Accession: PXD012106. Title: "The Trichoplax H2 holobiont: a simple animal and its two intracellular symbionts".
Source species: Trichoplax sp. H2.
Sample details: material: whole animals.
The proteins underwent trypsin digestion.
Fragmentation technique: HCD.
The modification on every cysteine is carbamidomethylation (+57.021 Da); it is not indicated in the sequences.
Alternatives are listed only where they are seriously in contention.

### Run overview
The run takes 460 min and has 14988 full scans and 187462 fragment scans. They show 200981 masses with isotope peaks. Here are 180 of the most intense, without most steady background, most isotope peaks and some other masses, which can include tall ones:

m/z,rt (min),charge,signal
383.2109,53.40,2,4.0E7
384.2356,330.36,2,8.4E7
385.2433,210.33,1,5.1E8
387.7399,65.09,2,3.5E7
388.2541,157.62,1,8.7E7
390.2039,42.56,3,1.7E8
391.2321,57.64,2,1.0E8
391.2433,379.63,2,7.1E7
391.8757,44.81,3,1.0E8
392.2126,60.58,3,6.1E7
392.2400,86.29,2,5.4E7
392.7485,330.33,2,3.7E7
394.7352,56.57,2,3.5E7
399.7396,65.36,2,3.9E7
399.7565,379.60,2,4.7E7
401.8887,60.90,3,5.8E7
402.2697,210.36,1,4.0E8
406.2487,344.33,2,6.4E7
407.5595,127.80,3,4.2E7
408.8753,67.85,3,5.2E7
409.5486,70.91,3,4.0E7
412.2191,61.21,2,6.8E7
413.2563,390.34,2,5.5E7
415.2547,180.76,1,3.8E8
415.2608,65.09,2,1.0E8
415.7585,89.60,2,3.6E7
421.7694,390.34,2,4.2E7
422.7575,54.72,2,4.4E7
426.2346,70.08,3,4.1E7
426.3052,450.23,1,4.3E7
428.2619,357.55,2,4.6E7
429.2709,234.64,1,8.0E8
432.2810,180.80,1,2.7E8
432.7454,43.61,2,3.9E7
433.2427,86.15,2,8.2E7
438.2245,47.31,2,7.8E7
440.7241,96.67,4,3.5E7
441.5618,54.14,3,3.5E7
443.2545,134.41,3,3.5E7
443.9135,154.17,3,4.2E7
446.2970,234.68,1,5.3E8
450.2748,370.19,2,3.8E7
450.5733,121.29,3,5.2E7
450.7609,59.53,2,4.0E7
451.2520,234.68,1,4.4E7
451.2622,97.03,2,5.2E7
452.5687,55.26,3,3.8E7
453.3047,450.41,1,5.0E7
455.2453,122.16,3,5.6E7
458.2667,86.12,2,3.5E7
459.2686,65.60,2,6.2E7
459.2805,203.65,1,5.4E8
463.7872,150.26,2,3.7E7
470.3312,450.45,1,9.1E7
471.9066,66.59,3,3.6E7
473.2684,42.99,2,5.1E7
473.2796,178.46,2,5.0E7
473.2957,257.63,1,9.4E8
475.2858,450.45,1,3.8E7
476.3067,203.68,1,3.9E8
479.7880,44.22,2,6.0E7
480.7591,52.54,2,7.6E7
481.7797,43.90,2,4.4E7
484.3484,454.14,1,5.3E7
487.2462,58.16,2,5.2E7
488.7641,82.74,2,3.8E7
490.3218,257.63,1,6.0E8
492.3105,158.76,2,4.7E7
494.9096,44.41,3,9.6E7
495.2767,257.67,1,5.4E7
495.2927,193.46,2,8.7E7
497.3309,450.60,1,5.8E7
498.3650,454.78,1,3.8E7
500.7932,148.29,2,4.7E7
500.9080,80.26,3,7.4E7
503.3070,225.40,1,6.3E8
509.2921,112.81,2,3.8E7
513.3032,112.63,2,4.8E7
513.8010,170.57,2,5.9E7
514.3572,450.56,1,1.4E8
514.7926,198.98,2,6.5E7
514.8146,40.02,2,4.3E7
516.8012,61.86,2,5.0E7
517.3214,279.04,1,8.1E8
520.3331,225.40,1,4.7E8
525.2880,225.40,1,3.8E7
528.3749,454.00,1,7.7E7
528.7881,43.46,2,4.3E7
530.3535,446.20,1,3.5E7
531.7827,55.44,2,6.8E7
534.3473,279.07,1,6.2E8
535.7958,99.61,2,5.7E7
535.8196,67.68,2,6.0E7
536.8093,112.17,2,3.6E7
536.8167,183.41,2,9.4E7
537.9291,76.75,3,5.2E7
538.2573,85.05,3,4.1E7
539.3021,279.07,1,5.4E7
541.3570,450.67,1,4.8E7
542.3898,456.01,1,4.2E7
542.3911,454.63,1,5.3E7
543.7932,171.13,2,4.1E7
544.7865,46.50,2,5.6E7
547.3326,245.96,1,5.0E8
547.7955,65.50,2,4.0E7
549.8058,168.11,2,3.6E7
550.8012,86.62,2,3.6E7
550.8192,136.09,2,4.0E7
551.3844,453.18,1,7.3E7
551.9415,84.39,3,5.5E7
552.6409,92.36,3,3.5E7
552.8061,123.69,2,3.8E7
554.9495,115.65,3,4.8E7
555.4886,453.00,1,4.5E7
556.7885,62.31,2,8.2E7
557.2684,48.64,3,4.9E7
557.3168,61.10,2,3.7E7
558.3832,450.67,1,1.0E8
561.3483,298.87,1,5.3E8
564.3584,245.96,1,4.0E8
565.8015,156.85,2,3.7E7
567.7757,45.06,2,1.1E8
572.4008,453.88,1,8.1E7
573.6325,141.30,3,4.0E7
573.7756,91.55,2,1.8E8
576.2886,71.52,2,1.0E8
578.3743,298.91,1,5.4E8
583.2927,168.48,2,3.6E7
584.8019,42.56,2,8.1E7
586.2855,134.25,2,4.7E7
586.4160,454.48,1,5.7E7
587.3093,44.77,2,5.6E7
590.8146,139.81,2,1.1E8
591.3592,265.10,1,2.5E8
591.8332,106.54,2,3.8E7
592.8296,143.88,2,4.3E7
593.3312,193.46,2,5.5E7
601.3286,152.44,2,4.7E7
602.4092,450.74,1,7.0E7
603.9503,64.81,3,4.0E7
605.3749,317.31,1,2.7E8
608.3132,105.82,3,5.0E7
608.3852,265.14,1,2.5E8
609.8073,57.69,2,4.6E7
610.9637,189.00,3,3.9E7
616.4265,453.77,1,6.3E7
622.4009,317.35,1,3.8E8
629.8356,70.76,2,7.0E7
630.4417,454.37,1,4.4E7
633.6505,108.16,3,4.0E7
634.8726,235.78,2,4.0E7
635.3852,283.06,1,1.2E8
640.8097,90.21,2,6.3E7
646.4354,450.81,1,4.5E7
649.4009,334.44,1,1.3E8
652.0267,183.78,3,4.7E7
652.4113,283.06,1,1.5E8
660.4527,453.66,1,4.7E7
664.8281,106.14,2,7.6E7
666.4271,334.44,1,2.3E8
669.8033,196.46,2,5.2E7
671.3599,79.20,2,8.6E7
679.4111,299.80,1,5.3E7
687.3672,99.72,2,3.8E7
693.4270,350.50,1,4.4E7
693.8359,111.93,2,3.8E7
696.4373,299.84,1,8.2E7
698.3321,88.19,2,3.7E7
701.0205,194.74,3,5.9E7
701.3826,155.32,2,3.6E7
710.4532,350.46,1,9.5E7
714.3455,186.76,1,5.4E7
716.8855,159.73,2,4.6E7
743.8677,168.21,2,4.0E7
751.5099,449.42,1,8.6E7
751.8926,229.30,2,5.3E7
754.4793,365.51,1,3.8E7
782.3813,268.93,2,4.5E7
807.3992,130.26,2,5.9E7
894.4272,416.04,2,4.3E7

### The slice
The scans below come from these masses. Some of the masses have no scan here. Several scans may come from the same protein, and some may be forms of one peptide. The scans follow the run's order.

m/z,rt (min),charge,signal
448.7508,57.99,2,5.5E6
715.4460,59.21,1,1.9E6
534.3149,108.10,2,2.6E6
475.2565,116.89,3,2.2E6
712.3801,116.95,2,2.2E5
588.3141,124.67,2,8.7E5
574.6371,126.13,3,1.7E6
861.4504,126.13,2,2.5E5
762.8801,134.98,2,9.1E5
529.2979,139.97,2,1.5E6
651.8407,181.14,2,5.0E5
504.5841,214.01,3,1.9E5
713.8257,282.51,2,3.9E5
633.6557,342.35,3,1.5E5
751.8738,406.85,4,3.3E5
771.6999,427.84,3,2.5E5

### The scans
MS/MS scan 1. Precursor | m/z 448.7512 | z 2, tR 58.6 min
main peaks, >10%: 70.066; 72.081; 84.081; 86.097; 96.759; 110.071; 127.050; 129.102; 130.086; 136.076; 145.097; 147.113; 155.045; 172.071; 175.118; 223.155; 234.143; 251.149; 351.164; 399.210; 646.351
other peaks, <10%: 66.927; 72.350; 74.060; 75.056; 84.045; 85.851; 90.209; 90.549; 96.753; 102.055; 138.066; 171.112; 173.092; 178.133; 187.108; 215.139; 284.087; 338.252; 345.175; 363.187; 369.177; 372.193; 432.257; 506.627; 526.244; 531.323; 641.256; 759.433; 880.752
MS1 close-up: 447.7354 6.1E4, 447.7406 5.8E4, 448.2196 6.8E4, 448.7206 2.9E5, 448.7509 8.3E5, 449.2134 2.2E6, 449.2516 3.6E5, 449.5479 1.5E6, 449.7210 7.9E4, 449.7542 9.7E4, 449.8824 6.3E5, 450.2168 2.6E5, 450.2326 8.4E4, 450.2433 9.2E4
Match: HININTGK
Probability correct: 0.45
Also possible: something else (0.55)
Source protein: Alpha-1,3-mannosyl-glycoprotein 2-beta-N-acetylglucosaminyltransferase (TRIADDRAFT_19831, B3RJC1, Trichoplax adhaerens), if the peptide is right
Assignments: 74.060 Imm-T, 84.081 Imm-K-NH3, 86.097 Imm-L/I, 110.071 Imm-H, 129.102 y1-H2O, 130.086 y1-NH3, 147.113 y1, 187.108 y2-NH3, 223.155 a2, 251.149 b2, 646.351 y6, 759.433 y7

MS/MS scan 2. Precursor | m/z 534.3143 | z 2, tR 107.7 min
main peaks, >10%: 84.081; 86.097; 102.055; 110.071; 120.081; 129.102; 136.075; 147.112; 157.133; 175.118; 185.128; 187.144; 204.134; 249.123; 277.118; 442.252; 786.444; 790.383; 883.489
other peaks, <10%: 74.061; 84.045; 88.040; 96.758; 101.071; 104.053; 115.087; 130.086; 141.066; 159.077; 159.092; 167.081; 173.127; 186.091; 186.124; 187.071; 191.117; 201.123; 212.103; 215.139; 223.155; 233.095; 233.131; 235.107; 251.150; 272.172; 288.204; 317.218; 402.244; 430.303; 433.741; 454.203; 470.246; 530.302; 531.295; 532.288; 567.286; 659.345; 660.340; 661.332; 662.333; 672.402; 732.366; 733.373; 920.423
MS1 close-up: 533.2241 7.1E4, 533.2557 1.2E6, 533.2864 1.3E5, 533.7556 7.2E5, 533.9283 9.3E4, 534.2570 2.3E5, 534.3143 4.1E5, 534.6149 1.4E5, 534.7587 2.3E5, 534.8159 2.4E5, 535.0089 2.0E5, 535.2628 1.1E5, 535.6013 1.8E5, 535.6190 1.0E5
Match: AIPNNQLLGK
Probability correct: 0.99
Source protein: HTH cro/C1-type domain-containing protein (TRIADDRAFT_63634, B3RNH9, Trichoplax adhaerens)
Assignments: 84.045 Imm-Q-NH3, 84.081 Imm-K-NH3, 86.097 Imm-L/I, 101.071 Imm-Q, 129.102 y1-H2O, 130.086 y1-NH3, 147.112 y1, 157.133 a2, 185.128 b2, 186.124 y2-H2O, 204.134 y2, 317.218 y3, 430.303 y4, 433.741 y8-NH3(2+), 442.252 y8(2+), 454.203 int. PNNQ, 567.286 int. PNNQL, 672.402 y6, 786.444 y7, 883.489 y8

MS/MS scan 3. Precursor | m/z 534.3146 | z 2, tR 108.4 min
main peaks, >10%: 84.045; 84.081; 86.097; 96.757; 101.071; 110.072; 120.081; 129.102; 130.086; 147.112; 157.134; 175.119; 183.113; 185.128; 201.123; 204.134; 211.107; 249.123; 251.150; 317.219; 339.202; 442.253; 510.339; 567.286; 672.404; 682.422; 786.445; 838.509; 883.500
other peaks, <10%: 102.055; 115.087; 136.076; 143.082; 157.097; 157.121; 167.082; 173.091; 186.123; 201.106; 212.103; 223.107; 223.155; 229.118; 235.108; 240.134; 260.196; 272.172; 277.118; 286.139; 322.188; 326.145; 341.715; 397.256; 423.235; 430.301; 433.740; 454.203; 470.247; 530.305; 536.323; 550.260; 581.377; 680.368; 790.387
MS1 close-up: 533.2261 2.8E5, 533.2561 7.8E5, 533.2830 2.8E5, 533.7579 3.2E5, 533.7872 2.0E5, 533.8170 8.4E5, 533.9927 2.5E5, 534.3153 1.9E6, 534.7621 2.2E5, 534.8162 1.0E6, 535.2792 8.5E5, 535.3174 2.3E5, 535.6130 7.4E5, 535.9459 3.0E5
The same precursor as scan 2. Shared peaks include that scan's y1, y2, y3, y4, y6, y7, y8 and y8(2+).
Match: AIPNNQLLGK
Probability correct: 0.99
Source protein: HTH cro/C1-type domain-containing protein (TRIADDRAFT_63634, B3RNH9, Trichoplax adhaerens)
Assignments: 84.045 Imm-Q-NH3, 84.081 Imm-K-NH3, 86.097 Imm-L/I, 101.071 Imm-Q, 129.102 y1-H2O, 130.086 y1-NH3, 147.112 y1, 157.134 a2, 185.128 b2, 186.123 y2-H2O, 204.134 y2, 212.103 int. PN, 317.219 y3, 326.145 int. PNN, 430.301 y4, 433.740 y8-NH3(2+), 442.253 y8(2+), 454.203 int. PNNQ, 567.286 int. PNNQL, 672.404 y6, 680.368 int. PNNQLL, 786.445 y7, 883.500 y8

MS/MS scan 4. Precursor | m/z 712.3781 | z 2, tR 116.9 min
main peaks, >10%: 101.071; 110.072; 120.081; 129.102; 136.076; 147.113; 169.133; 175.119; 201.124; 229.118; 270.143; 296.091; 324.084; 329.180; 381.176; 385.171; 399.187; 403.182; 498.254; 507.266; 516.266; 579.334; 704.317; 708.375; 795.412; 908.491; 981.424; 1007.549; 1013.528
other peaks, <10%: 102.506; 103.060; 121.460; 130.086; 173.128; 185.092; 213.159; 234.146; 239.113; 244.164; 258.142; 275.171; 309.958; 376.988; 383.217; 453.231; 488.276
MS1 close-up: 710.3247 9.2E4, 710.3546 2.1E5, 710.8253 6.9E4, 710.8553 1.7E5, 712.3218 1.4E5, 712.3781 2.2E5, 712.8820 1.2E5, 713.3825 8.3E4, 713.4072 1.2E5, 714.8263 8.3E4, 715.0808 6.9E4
Match: IDSTVLSEPVHAR
Probability correct: 0.99
Source protein: Ubiquitin carboxyl-terminal hydrolase 7 (TRIADDRAFT_21658, B3RQ40, Trichoplax adhaerens)
Assignments: 110.072 Imm-H, 175.119 y1, 201.124 a2, 213.159 int. VL, 229.118 b2, 383.217 y3, 399.187 b4-H2O, 403.182 int. DSTV, 498.254 b5-H2O, 516.266 b5, 579.334 y5, 708.375 y6, 795.412 y7, 908.491 y8, 1007.549 y9

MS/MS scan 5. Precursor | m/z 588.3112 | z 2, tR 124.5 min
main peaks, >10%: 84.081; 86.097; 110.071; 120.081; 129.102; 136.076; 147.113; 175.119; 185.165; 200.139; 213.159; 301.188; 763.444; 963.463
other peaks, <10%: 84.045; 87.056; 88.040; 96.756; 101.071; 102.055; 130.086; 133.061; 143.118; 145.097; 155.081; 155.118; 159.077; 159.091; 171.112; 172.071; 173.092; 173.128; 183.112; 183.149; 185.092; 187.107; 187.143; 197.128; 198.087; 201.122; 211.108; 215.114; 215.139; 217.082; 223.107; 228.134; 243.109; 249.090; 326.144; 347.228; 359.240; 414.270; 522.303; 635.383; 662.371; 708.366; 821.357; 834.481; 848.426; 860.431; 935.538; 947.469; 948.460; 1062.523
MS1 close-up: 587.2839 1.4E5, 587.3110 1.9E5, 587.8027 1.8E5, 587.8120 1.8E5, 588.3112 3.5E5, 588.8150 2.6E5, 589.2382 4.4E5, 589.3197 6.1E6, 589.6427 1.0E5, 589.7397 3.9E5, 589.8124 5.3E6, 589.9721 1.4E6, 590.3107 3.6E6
Match: IVDGESIDSIK
Probability correct: 0.99
Source protein: Ubiquitin carboxyl-terminal hydrolase 7 (TRIADDRAFT_21658, B3RQ40, Trichoplax adhaerens)
Assignments: 84.045 Imm-E-H2O, 84.081 Imm-K-NH3, 86.097 Imm-L/I, 88.040 Imm-D, 102.055 Imm-E, 129.102 y1-H2O, 130.086 y1-NH3, 147.113 y1, 185.165 a2, 213.159 b2, 347.228 y3, 662.371 y6, 848.426 y8, 963.463 y9, 1062.523 y10

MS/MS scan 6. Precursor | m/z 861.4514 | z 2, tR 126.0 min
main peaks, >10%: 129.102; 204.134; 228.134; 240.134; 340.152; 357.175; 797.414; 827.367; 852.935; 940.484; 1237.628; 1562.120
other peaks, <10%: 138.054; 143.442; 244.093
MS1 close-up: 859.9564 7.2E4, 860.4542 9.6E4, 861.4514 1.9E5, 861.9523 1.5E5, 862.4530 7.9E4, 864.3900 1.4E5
Match: INEKPSIITEYETGK
Probability correct: 0.90
Source protein: HTH cro/C1-type domain-containing protein (TRIADDRAFT_63634, B3RNH9, Trichoplax adhaerens)
Assignments: 129.102 y1-H2O, 204.134 y2, 228.134 b2, 244.093 int. NE, 340.152 b3-NH3, 357.175 b3, 852.935 prec-NH3(2+), 1237.628 y11

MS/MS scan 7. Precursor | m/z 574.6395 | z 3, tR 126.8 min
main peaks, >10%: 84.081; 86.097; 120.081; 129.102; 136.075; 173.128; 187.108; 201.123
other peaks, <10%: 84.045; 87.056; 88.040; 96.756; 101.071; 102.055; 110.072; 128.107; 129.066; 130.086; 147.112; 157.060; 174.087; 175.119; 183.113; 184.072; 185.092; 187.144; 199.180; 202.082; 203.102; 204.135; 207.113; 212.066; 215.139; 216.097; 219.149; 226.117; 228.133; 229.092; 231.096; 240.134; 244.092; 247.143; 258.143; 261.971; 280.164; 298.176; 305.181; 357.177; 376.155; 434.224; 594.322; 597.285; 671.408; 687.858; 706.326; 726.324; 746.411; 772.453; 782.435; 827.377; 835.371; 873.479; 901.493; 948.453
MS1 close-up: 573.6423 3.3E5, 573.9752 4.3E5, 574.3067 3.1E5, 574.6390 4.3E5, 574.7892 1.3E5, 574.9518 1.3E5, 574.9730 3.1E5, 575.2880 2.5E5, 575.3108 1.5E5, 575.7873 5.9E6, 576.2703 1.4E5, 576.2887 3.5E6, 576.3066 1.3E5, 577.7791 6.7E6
Same neutral mass as scan 6, at another charge. Recurring here: that scan's b2, b3 and y2.
Match: INEKPSIITEYETGK
Probability correct: 0.99
Source protein: HTH cro/C1-type domain-containing protein (TRIADDRAFT_63634, B3RNH9, Trichoplax adhaerens)
Assignments: 84.045 Imm-E-H2O, 84.081 Imm-K-NH3, 86.097 Imm-L/I, 87.056 Imm-N, 102.055 Imm-E, 129.102 y1-H2O, 130.086 y1-NH3, 136.075 Imm-Y, 147.112 y1, 173.128 int. SI-CO, 183.113 int. SI-H2O, 185.092 int. PS, 187.108 y2-NH3, 187.144 int. IT-CO, 201.123 int. SI, 203.102 int. TE-CO, 204.135 y2, 215.139 int. IT, 216.097 int. NE-CO, 228.133 b2, 231.096 int. TE, 240.134 int. EK-H2O, 244.092 int. NE, 258.143 int. EK, 280.164 int. PSI-H2O, 298.176 int. PSI, 305.181 y3, 357.177 b3, 434.224 y4, 597.285 y5, 726.324 y6, 782.435 b7, 827.377 y7

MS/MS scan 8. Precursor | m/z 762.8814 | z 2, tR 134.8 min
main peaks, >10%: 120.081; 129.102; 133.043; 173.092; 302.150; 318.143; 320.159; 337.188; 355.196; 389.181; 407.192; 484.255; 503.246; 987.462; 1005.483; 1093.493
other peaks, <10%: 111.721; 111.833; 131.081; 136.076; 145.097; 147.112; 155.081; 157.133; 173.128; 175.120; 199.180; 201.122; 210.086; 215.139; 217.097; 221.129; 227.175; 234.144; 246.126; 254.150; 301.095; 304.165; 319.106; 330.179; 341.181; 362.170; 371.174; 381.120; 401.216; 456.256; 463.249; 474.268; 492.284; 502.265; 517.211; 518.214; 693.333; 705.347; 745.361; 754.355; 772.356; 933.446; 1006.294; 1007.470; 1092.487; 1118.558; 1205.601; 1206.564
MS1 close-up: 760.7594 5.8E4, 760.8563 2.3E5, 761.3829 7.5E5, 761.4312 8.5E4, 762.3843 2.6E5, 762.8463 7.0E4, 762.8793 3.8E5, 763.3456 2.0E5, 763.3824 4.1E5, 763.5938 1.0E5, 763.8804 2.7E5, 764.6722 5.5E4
Match: ATFSIPTNTETQSK
Probability correct: 0.99
Source protein: Tetratricopeptide repeat protein 30 (TRIADDRAFT_21433, B3RQ17, Trichoplax adhaerens)
Assignments: 120.081 Imm-F, 129.102 y1-H2O, 145.097 a2, 147.112 y1, 155.081 b2-H2O, 173.092 b2, 173.128 int. SI-CO, 201.122 int. SI, 234.144 y2, 302.150 b3-H2O, 320.159 b3, 389.181 b4-H2O, 407.192 b4, 463.249 y4, 502.265 b5-H2O, 503.246 y9(2+), 693.333 y6, 754.355 prec-NH3(2+), 987.462 y9-H2O, 1005.483 y9, 1118.558 y10, 1205.601 y11

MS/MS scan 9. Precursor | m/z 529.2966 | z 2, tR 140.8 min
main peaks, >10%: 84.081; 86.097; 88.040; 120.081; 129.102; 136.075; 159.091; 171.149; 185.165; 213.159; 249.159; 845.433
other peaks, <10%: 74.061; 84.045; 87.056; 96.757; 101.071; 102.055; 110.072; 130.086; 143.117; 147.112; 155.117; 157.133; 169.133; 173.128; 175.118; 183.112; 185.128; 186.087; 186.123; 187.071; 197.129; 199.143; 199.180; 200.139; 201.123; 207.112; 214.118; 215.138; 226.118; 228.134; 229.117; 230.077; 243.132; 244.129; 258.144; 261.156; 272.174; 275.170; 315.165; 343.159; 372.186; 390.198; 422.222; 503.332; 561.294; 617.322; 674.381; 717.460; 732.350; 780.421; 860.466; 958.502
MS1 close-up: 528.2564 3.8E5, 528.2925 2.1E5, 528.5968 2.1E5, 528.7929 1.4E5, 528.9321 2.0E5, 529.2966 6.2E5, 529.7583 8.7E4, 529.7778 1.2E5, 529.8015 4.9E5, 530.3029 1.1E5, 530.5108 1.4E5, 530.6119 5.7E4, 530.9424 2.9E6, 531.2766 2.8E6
Match: VLLDNLENK
Probability correct: 0.99
Source protein: Ubiquitin carboxyl-terminal hydrolase 7 (TRIADDRAFT_21658, B3RQ40, Trichoplax adhaerens)
Assignments: 84.045 Imm-E-H2O, 84.081 Imm-K-NH3, 86.097 Imm-L/I, 87.056 Imm-N, 88.040 Imm-D, 102.055 Imm-E, 129.102 y1-H2O, 130.086 y1-NH3, 147.112 y1, 185.165 a2, 200.139 int. NL-CO, 201.123 int. LD-CO, 213.159 b2, 215.138 int. LE-CO, 228.134 int. NL, 229.117 int. LD, 230.077 int. DN, 243.132 int. LE, 244.129 y2-NH3, 261.156 y2, 343.159 int. LDN, 372.186 y3-H2O, 390.198 y3, 617.322 y5, 732.350 y6, 845.433 y7

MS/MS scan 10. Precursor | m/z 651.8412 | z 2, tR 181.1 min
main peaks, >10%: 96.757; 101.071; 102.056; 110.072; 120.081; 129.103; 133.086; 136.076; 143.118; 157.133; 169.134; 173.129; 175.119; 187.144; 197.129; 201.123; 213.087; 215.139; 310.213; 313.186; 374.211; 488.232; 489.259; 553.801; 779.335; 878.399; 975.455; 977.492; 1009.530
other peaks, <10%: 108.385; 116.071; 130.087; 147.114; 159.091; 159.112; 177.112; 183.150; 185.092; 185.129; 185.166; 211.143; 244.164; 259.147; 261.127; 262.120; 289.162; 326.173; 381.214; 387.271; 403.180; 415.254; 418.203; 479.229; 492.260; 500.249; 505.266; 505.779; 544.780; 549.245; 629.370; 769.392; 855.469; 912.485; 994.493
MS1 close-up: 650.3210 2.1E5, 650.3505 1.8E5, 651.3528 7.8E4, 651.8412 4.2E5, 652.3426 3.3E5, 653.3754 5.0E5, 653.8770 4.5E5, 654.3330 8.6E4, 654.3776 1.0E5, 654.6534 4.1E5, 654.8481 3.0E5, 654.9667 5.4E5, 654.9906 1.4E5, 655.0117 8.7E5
Match: LTIPVTEMENR
Probability correct: 0.99
Source protein: Ubiquitin carboxyl-terminal hydrolase 7 (TRIADDRAFT_21658, B3RQ40, Trichoplax adhaerens)
Assignments: 102.056 Imm-E, 173.129 int. VT-CO, 175.119 y1, 183.150 int. IP-CO, 187.144 a2, 197.129 b2-H2O, 201.123 int. VT, 211.143 int. IP, 215.139 b2, 289.162 y2, 310.213 b3-H2O, 418.203 y3, 479.229 y8-H2O(2+), 488.232 y8(2+), 549.245 y4, 779.335 y6, 878.399 y7, 975.455 y8

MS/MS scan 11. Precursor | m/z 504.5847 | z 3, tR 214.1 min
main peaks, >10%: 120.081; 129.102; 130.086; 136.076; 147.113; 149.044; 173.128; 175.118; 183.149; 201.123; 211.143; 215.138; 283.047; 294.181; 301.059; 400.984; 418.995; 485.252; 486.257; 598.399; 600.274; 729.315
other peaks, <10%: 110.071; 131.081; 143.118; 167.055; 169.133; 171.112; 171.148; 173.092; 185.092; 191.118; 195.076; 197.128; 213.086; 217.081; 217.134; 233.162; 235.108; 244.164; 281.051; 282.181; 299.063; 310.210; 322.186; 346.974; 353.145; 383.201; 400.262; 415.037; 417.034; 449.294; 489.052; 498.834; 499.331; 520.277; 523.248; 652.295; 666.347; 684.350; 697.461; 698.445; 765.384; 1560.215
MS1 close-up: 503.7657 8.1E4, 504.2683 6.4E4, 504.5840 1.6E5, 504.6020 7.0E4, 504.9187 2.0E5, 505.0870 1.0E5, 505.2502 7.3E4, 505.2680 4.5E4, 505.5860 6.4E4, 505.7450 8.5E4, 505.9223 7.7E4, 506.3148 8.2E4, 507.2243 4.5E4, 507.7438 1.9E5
Match: DEKIPTVEDYFR
Probability correct: 0.95
Source protein: Ubiquitin carboxyl-terminal hydrolase 7 (TRIADDRAFT_21658, B3RQ40, Trichoplax adhaerens)
Assignments: 120.081 Imm-F, 136.076 Imm-Y, 175.118 y1, 217.081 a2, 322.186 y2, 485.252 y3, 486.257 b4, 600.274 y4, 666.347 b6-H2O, 684.350 b6, 729.315 y5

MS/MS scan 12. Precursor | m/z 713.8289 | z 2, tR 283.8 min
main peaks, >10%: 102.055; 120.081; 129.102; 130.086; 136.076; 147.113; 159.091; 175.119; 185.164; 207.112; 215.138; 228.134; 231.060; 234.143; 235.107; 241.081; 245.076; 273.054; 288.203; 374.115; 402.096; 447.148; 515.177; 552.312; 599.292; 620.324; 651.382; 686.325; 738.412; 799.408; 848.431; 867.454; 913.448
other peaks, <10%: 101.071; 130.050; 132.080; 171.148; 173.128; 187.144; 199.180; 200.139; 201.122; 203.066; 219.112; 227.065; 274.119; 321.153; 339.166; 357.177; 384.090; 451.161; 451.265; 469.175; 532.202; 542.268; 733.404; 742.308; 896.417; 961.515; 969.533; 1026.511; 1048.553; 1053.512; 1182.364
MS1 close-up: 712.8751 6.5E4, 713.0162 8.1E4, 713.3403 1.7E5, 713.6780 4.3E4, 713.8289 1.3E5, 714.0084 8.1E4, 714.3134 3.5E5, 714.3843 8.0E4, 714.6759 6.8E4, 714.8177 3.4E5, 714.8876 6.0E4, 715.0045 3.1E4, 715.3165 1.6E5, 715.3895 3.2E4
Match: [Acetyl]-SEDWESVTYLR
Probability correct: 0.99
Source protein: HTH cro/C1-type domain-containing protein (TRIADDRAFT_63634, B3RNH9, Trichoplax adhaerens)
Assignments: 102.055 a1, 130.050 b1, 136.076 Imm-Y, 159.091 Imm-W, 175.119 y1, 241.081 b2-H2O, 288.203 y2, 374.115 b3, 451.265 y3, 552.312 y4, 651.382 y5, 738.412 y6, 867.454 y7
Probably mixed in: DDFSLDLTGDISK/2 at m/z 713.34, with 147.113 y1, 231.060 b2, 234.143 y2, 620.324 y6, 733.404 y7, 848.431 y8, 961.515 y9, 1048.553 y10

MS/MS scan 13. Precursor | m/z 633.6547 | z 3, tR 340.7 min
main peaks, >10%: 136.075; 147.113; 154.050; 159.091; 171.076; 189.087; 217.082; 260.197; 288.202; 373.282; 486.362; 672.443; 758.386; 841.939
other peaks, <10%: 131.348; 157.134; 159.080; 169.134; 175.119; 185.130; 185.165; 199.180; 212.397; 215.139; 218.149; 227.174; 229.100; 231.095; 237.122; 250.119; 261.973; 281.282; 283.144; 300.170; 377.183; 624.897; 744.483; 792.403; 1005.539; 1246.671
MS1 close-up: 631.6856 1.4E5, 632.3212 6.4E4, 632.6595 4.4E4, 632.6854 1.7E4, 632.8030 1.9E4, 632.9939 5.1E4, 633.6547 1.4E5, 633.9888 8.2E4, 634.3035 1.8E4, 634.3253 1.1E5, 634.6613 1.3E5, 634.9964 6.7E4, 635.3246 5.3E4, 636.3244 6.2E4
Match: SEVAEHSDVDSAWIIIK
Probability correct: 0.99
Source protein: Cytochrome b5 (TRIADDRAFT_37088, B3RJI2, Trichoplax adhaerens)
Assignments: 147.113 y1, 159.091 Imm-W, 189.087 a2, 199.180 int. II-CO, 217.082 b2, 227.174 int. II, 260.197 y2, 300.170 int. WI, 373.282 y3, 486.362 y4, 672.443 y5, 792.403 y14(2+), 841.939 y15(2+), 1246.671 y11

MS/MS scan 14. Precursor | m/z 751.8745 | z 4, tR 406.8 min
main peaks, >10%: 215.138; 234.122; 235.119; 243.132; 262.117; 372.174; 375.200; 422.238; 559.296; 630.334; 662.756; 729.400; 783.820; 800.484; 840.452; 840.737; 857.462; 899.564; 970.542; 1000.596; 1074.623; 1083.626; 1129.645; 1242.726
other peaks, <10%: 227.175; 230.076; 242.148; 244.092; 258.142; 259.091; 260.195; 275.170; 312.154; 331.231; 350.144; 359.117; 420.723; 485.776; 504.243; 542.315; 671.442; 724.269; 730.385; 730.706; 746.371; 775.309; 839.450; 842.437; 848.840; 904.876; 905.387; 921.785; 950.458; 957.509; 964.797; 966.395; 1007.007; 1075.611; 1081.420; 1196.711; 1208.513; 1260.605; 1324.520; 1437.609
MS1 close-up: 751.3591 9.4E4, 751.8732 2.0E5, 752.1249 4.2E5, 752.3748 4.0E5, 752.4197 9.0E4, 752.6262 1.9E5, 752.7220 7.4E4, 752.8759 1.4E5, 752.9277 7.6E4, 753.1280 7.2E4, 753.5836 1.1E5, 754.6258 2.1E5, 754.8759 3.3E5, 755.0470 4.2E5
Match: LEEIPHDQMDLEDNEILIQVAHFQK
Probability correct: 0.99
Source protein: Ubiquitin carboxyl-terminal hydrolase 7 (TRIADDRAFT_21658, B3RQ40, Trichoplax adhaerens)
Assignments: 215.138 a2, 227.175 int. IL, 230.076 int. DN, 235.119 int. PH, 242.148 int. IQ, 243.132 b2, 244.092 int. DQ, 258.142 y2-NH3, 259.091 int. EE, 275.170 y2, 350.144 int. PHD, 359.117 int. EDN, 372.174 b3, 420.723 y7-NH3(2+), 422.238 y3, 485.776 y8(2+), 542.315 y9(2+), 559.296 y4, 630.334 y5, 724.269 int. PHDQMD, 729.400 y6, 840.737 y21(3+), 842.437 y14(2+), 857.462 y7, 904.876 b15(2+), 970.542 y8, 1083.626 y9, 1196.711 y10, 1208.513 b10, 1260.605 y21(2+)

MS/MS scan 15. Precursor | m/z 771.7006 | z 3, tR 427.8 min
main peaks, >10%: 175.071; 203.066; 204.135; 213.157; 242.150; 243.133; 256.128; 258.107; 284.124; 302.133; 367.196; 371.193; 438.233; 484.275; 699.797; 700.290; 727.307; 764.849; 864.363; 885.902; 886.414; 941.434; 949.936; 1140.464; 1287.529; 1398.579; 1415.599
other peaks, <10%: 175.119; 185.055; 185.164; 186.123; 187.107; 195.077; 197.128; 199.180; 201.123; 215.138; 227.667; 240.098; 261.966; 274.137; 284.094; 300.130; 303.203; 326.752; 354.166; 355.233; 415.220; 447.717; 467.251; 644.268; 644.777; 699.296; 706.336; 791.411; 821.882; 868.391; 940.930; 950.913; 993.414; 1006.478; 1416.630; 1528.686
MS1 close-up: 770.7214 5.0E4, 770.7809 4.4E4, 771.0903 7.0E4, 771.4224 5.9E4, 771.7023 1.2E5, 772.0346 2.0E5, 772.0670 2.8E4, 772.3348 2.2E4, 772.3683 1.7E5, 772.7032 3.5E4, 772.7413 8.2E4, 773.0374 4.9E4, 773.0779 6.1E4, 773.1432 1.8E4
Match: DSVLQEIIQFFEHCEAYGK
Probability correct: 0.99
Source protein: Tetratricopeptide repeat protein 30 (TRIADDRAFT_21433, B3RQ17, Trichoplax adhaerens)
Assignments: 175.071 a2, 185.055 b2-H2O, 185.164 int. VL-CO, 186.123 y2-H2O, 187.107 y2-NH3, 203.066 b2, 204.135 y2, 213.157 int. VL, 215.138 int. EI-CO, 240.098 int. QE-H2O, 242.150 int. LQ, 243.133 int. EI, 258.107 int. QE, 274.137 a3, 284.124 b3-H2O, 302.133 b3, 355.233 int. IIQ, 367.196 y3, 371.193 int. LQE, 415.220 b4, 438.233 y4, 484.275 int. LQEI, 644.268 y10(2+), 699.296 y11-H2O(2+), 699.797 y11-NH3(2+), 727.307 y6, 764.849 y12(2+), 864.363 y7, 885.902 y14(2+), 940.930 y15-H2O(2+), 941.434 y15-NH3(2+), 949.936 y15(2+), 993.414 y8, 1006.478 y16(2+), 1140.464 y9, 1287.529 y10, 1398.579 y11-NH3, 1415.599 y11, 1528.686 y12

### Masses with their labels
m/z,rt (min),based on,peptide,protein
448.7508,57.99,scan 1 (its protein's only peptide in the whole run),HININTGK (only a guess),"Alpha-1,3-mannosyl-glycoprotein 2-beta-N-acetylglucosaminyltransferase (B3RJC1), if the peptide is right (rests on one peptide)"
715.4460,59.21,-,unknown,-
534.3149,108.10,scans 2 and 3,AIPNNQLLGK,HTH cro/C1-type domain-containing protein (B3RNH9)
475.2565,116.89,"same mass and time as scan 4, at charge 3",IDSTVLSEPVHAR,Ubiquitin carboxyl-terminal hydrolase 7 (B3RQ40)
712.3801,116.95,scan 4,IDSTVLSEPVHAR,Ubiquitin carboxyl-terminal hydrolase 7 (B3RQ40)
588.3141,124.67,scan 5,IVDGESIDSIK,Ubiquitin carboxyl-terminal hydrolase 7 (B3RQ40)
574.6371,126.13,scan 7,INEKPSIITEYETGK,HTH cro/C1-type domain-containing protein (B3RNH9)
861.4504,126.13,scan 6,INEKPSIITEYETGK,HTH cro/C1-type domain-containing protein (B3RNH9)
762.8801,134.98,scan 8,ATFSIPTNTETQSK,Tetratricopeptide repeat protein 30 (B3RQ17)
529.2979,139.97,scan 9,VLLDNLENK,Ubiquitin carboxyl-terminal hydrolase 7 (B3RQ40)
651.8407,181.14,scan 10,LTIPVTEMENR,Ubiquitin carboxyl-terminal hydrolase 7 (B3RQ40)
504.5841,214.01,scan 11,DEKIPTVEDYFR,Ubiquitin carboxyl-terminal hydrolase 7 (B3RQ40)
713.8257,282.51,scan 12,[Acetyl]-SEDWESVTYLR,HTH cro/C1-type domain-containing protein (B3RNH9)
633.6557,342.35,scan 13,SEVAEHSDVDSAWIIIK,Cytochrome b5 (B3RJI2)
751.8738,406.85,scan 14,LEEIPHDQMDLEDNEILIQVAHFQK,Ubiquitin carboxyl-terminal hydrolase 7 (B3RQ40)
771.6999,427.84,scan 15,DSVLQEIIQFFEHCEAYGK,Tetratricopeptide repeat protein 30 (B3RQ17)

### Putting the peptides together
- Scans 2, 3, 6, 7 and 12: 3 peptides of HTH cro/C1-type domain-containing protein (TRIADDRAFT_63634, B3RNH9, Trichoplax adhaerens). These scans cover residues 2-12 and 98-122 of its 140 residues.
- Scans 4, 5, 9, 10, 11 and 14: 6 peptides of Ubiquitin carboxyl-terminal hydrolase 7 (TRIADDRAFT_21658, B3RQ40, Trichoplax adhaerens). These scans cover residues 22-34, 242-250, 711-722, 817-827, 909-933 and 947-957 of its 1039 residues.
- Scans 8 and 15: 2 peptides of Tetratricopeptide repeat protein 30 (TRIADDRAFT_21433, B3RQ17, Trichoplax adhaerens). These scans cover residues 99-112 and 594-612 of its 649 residues.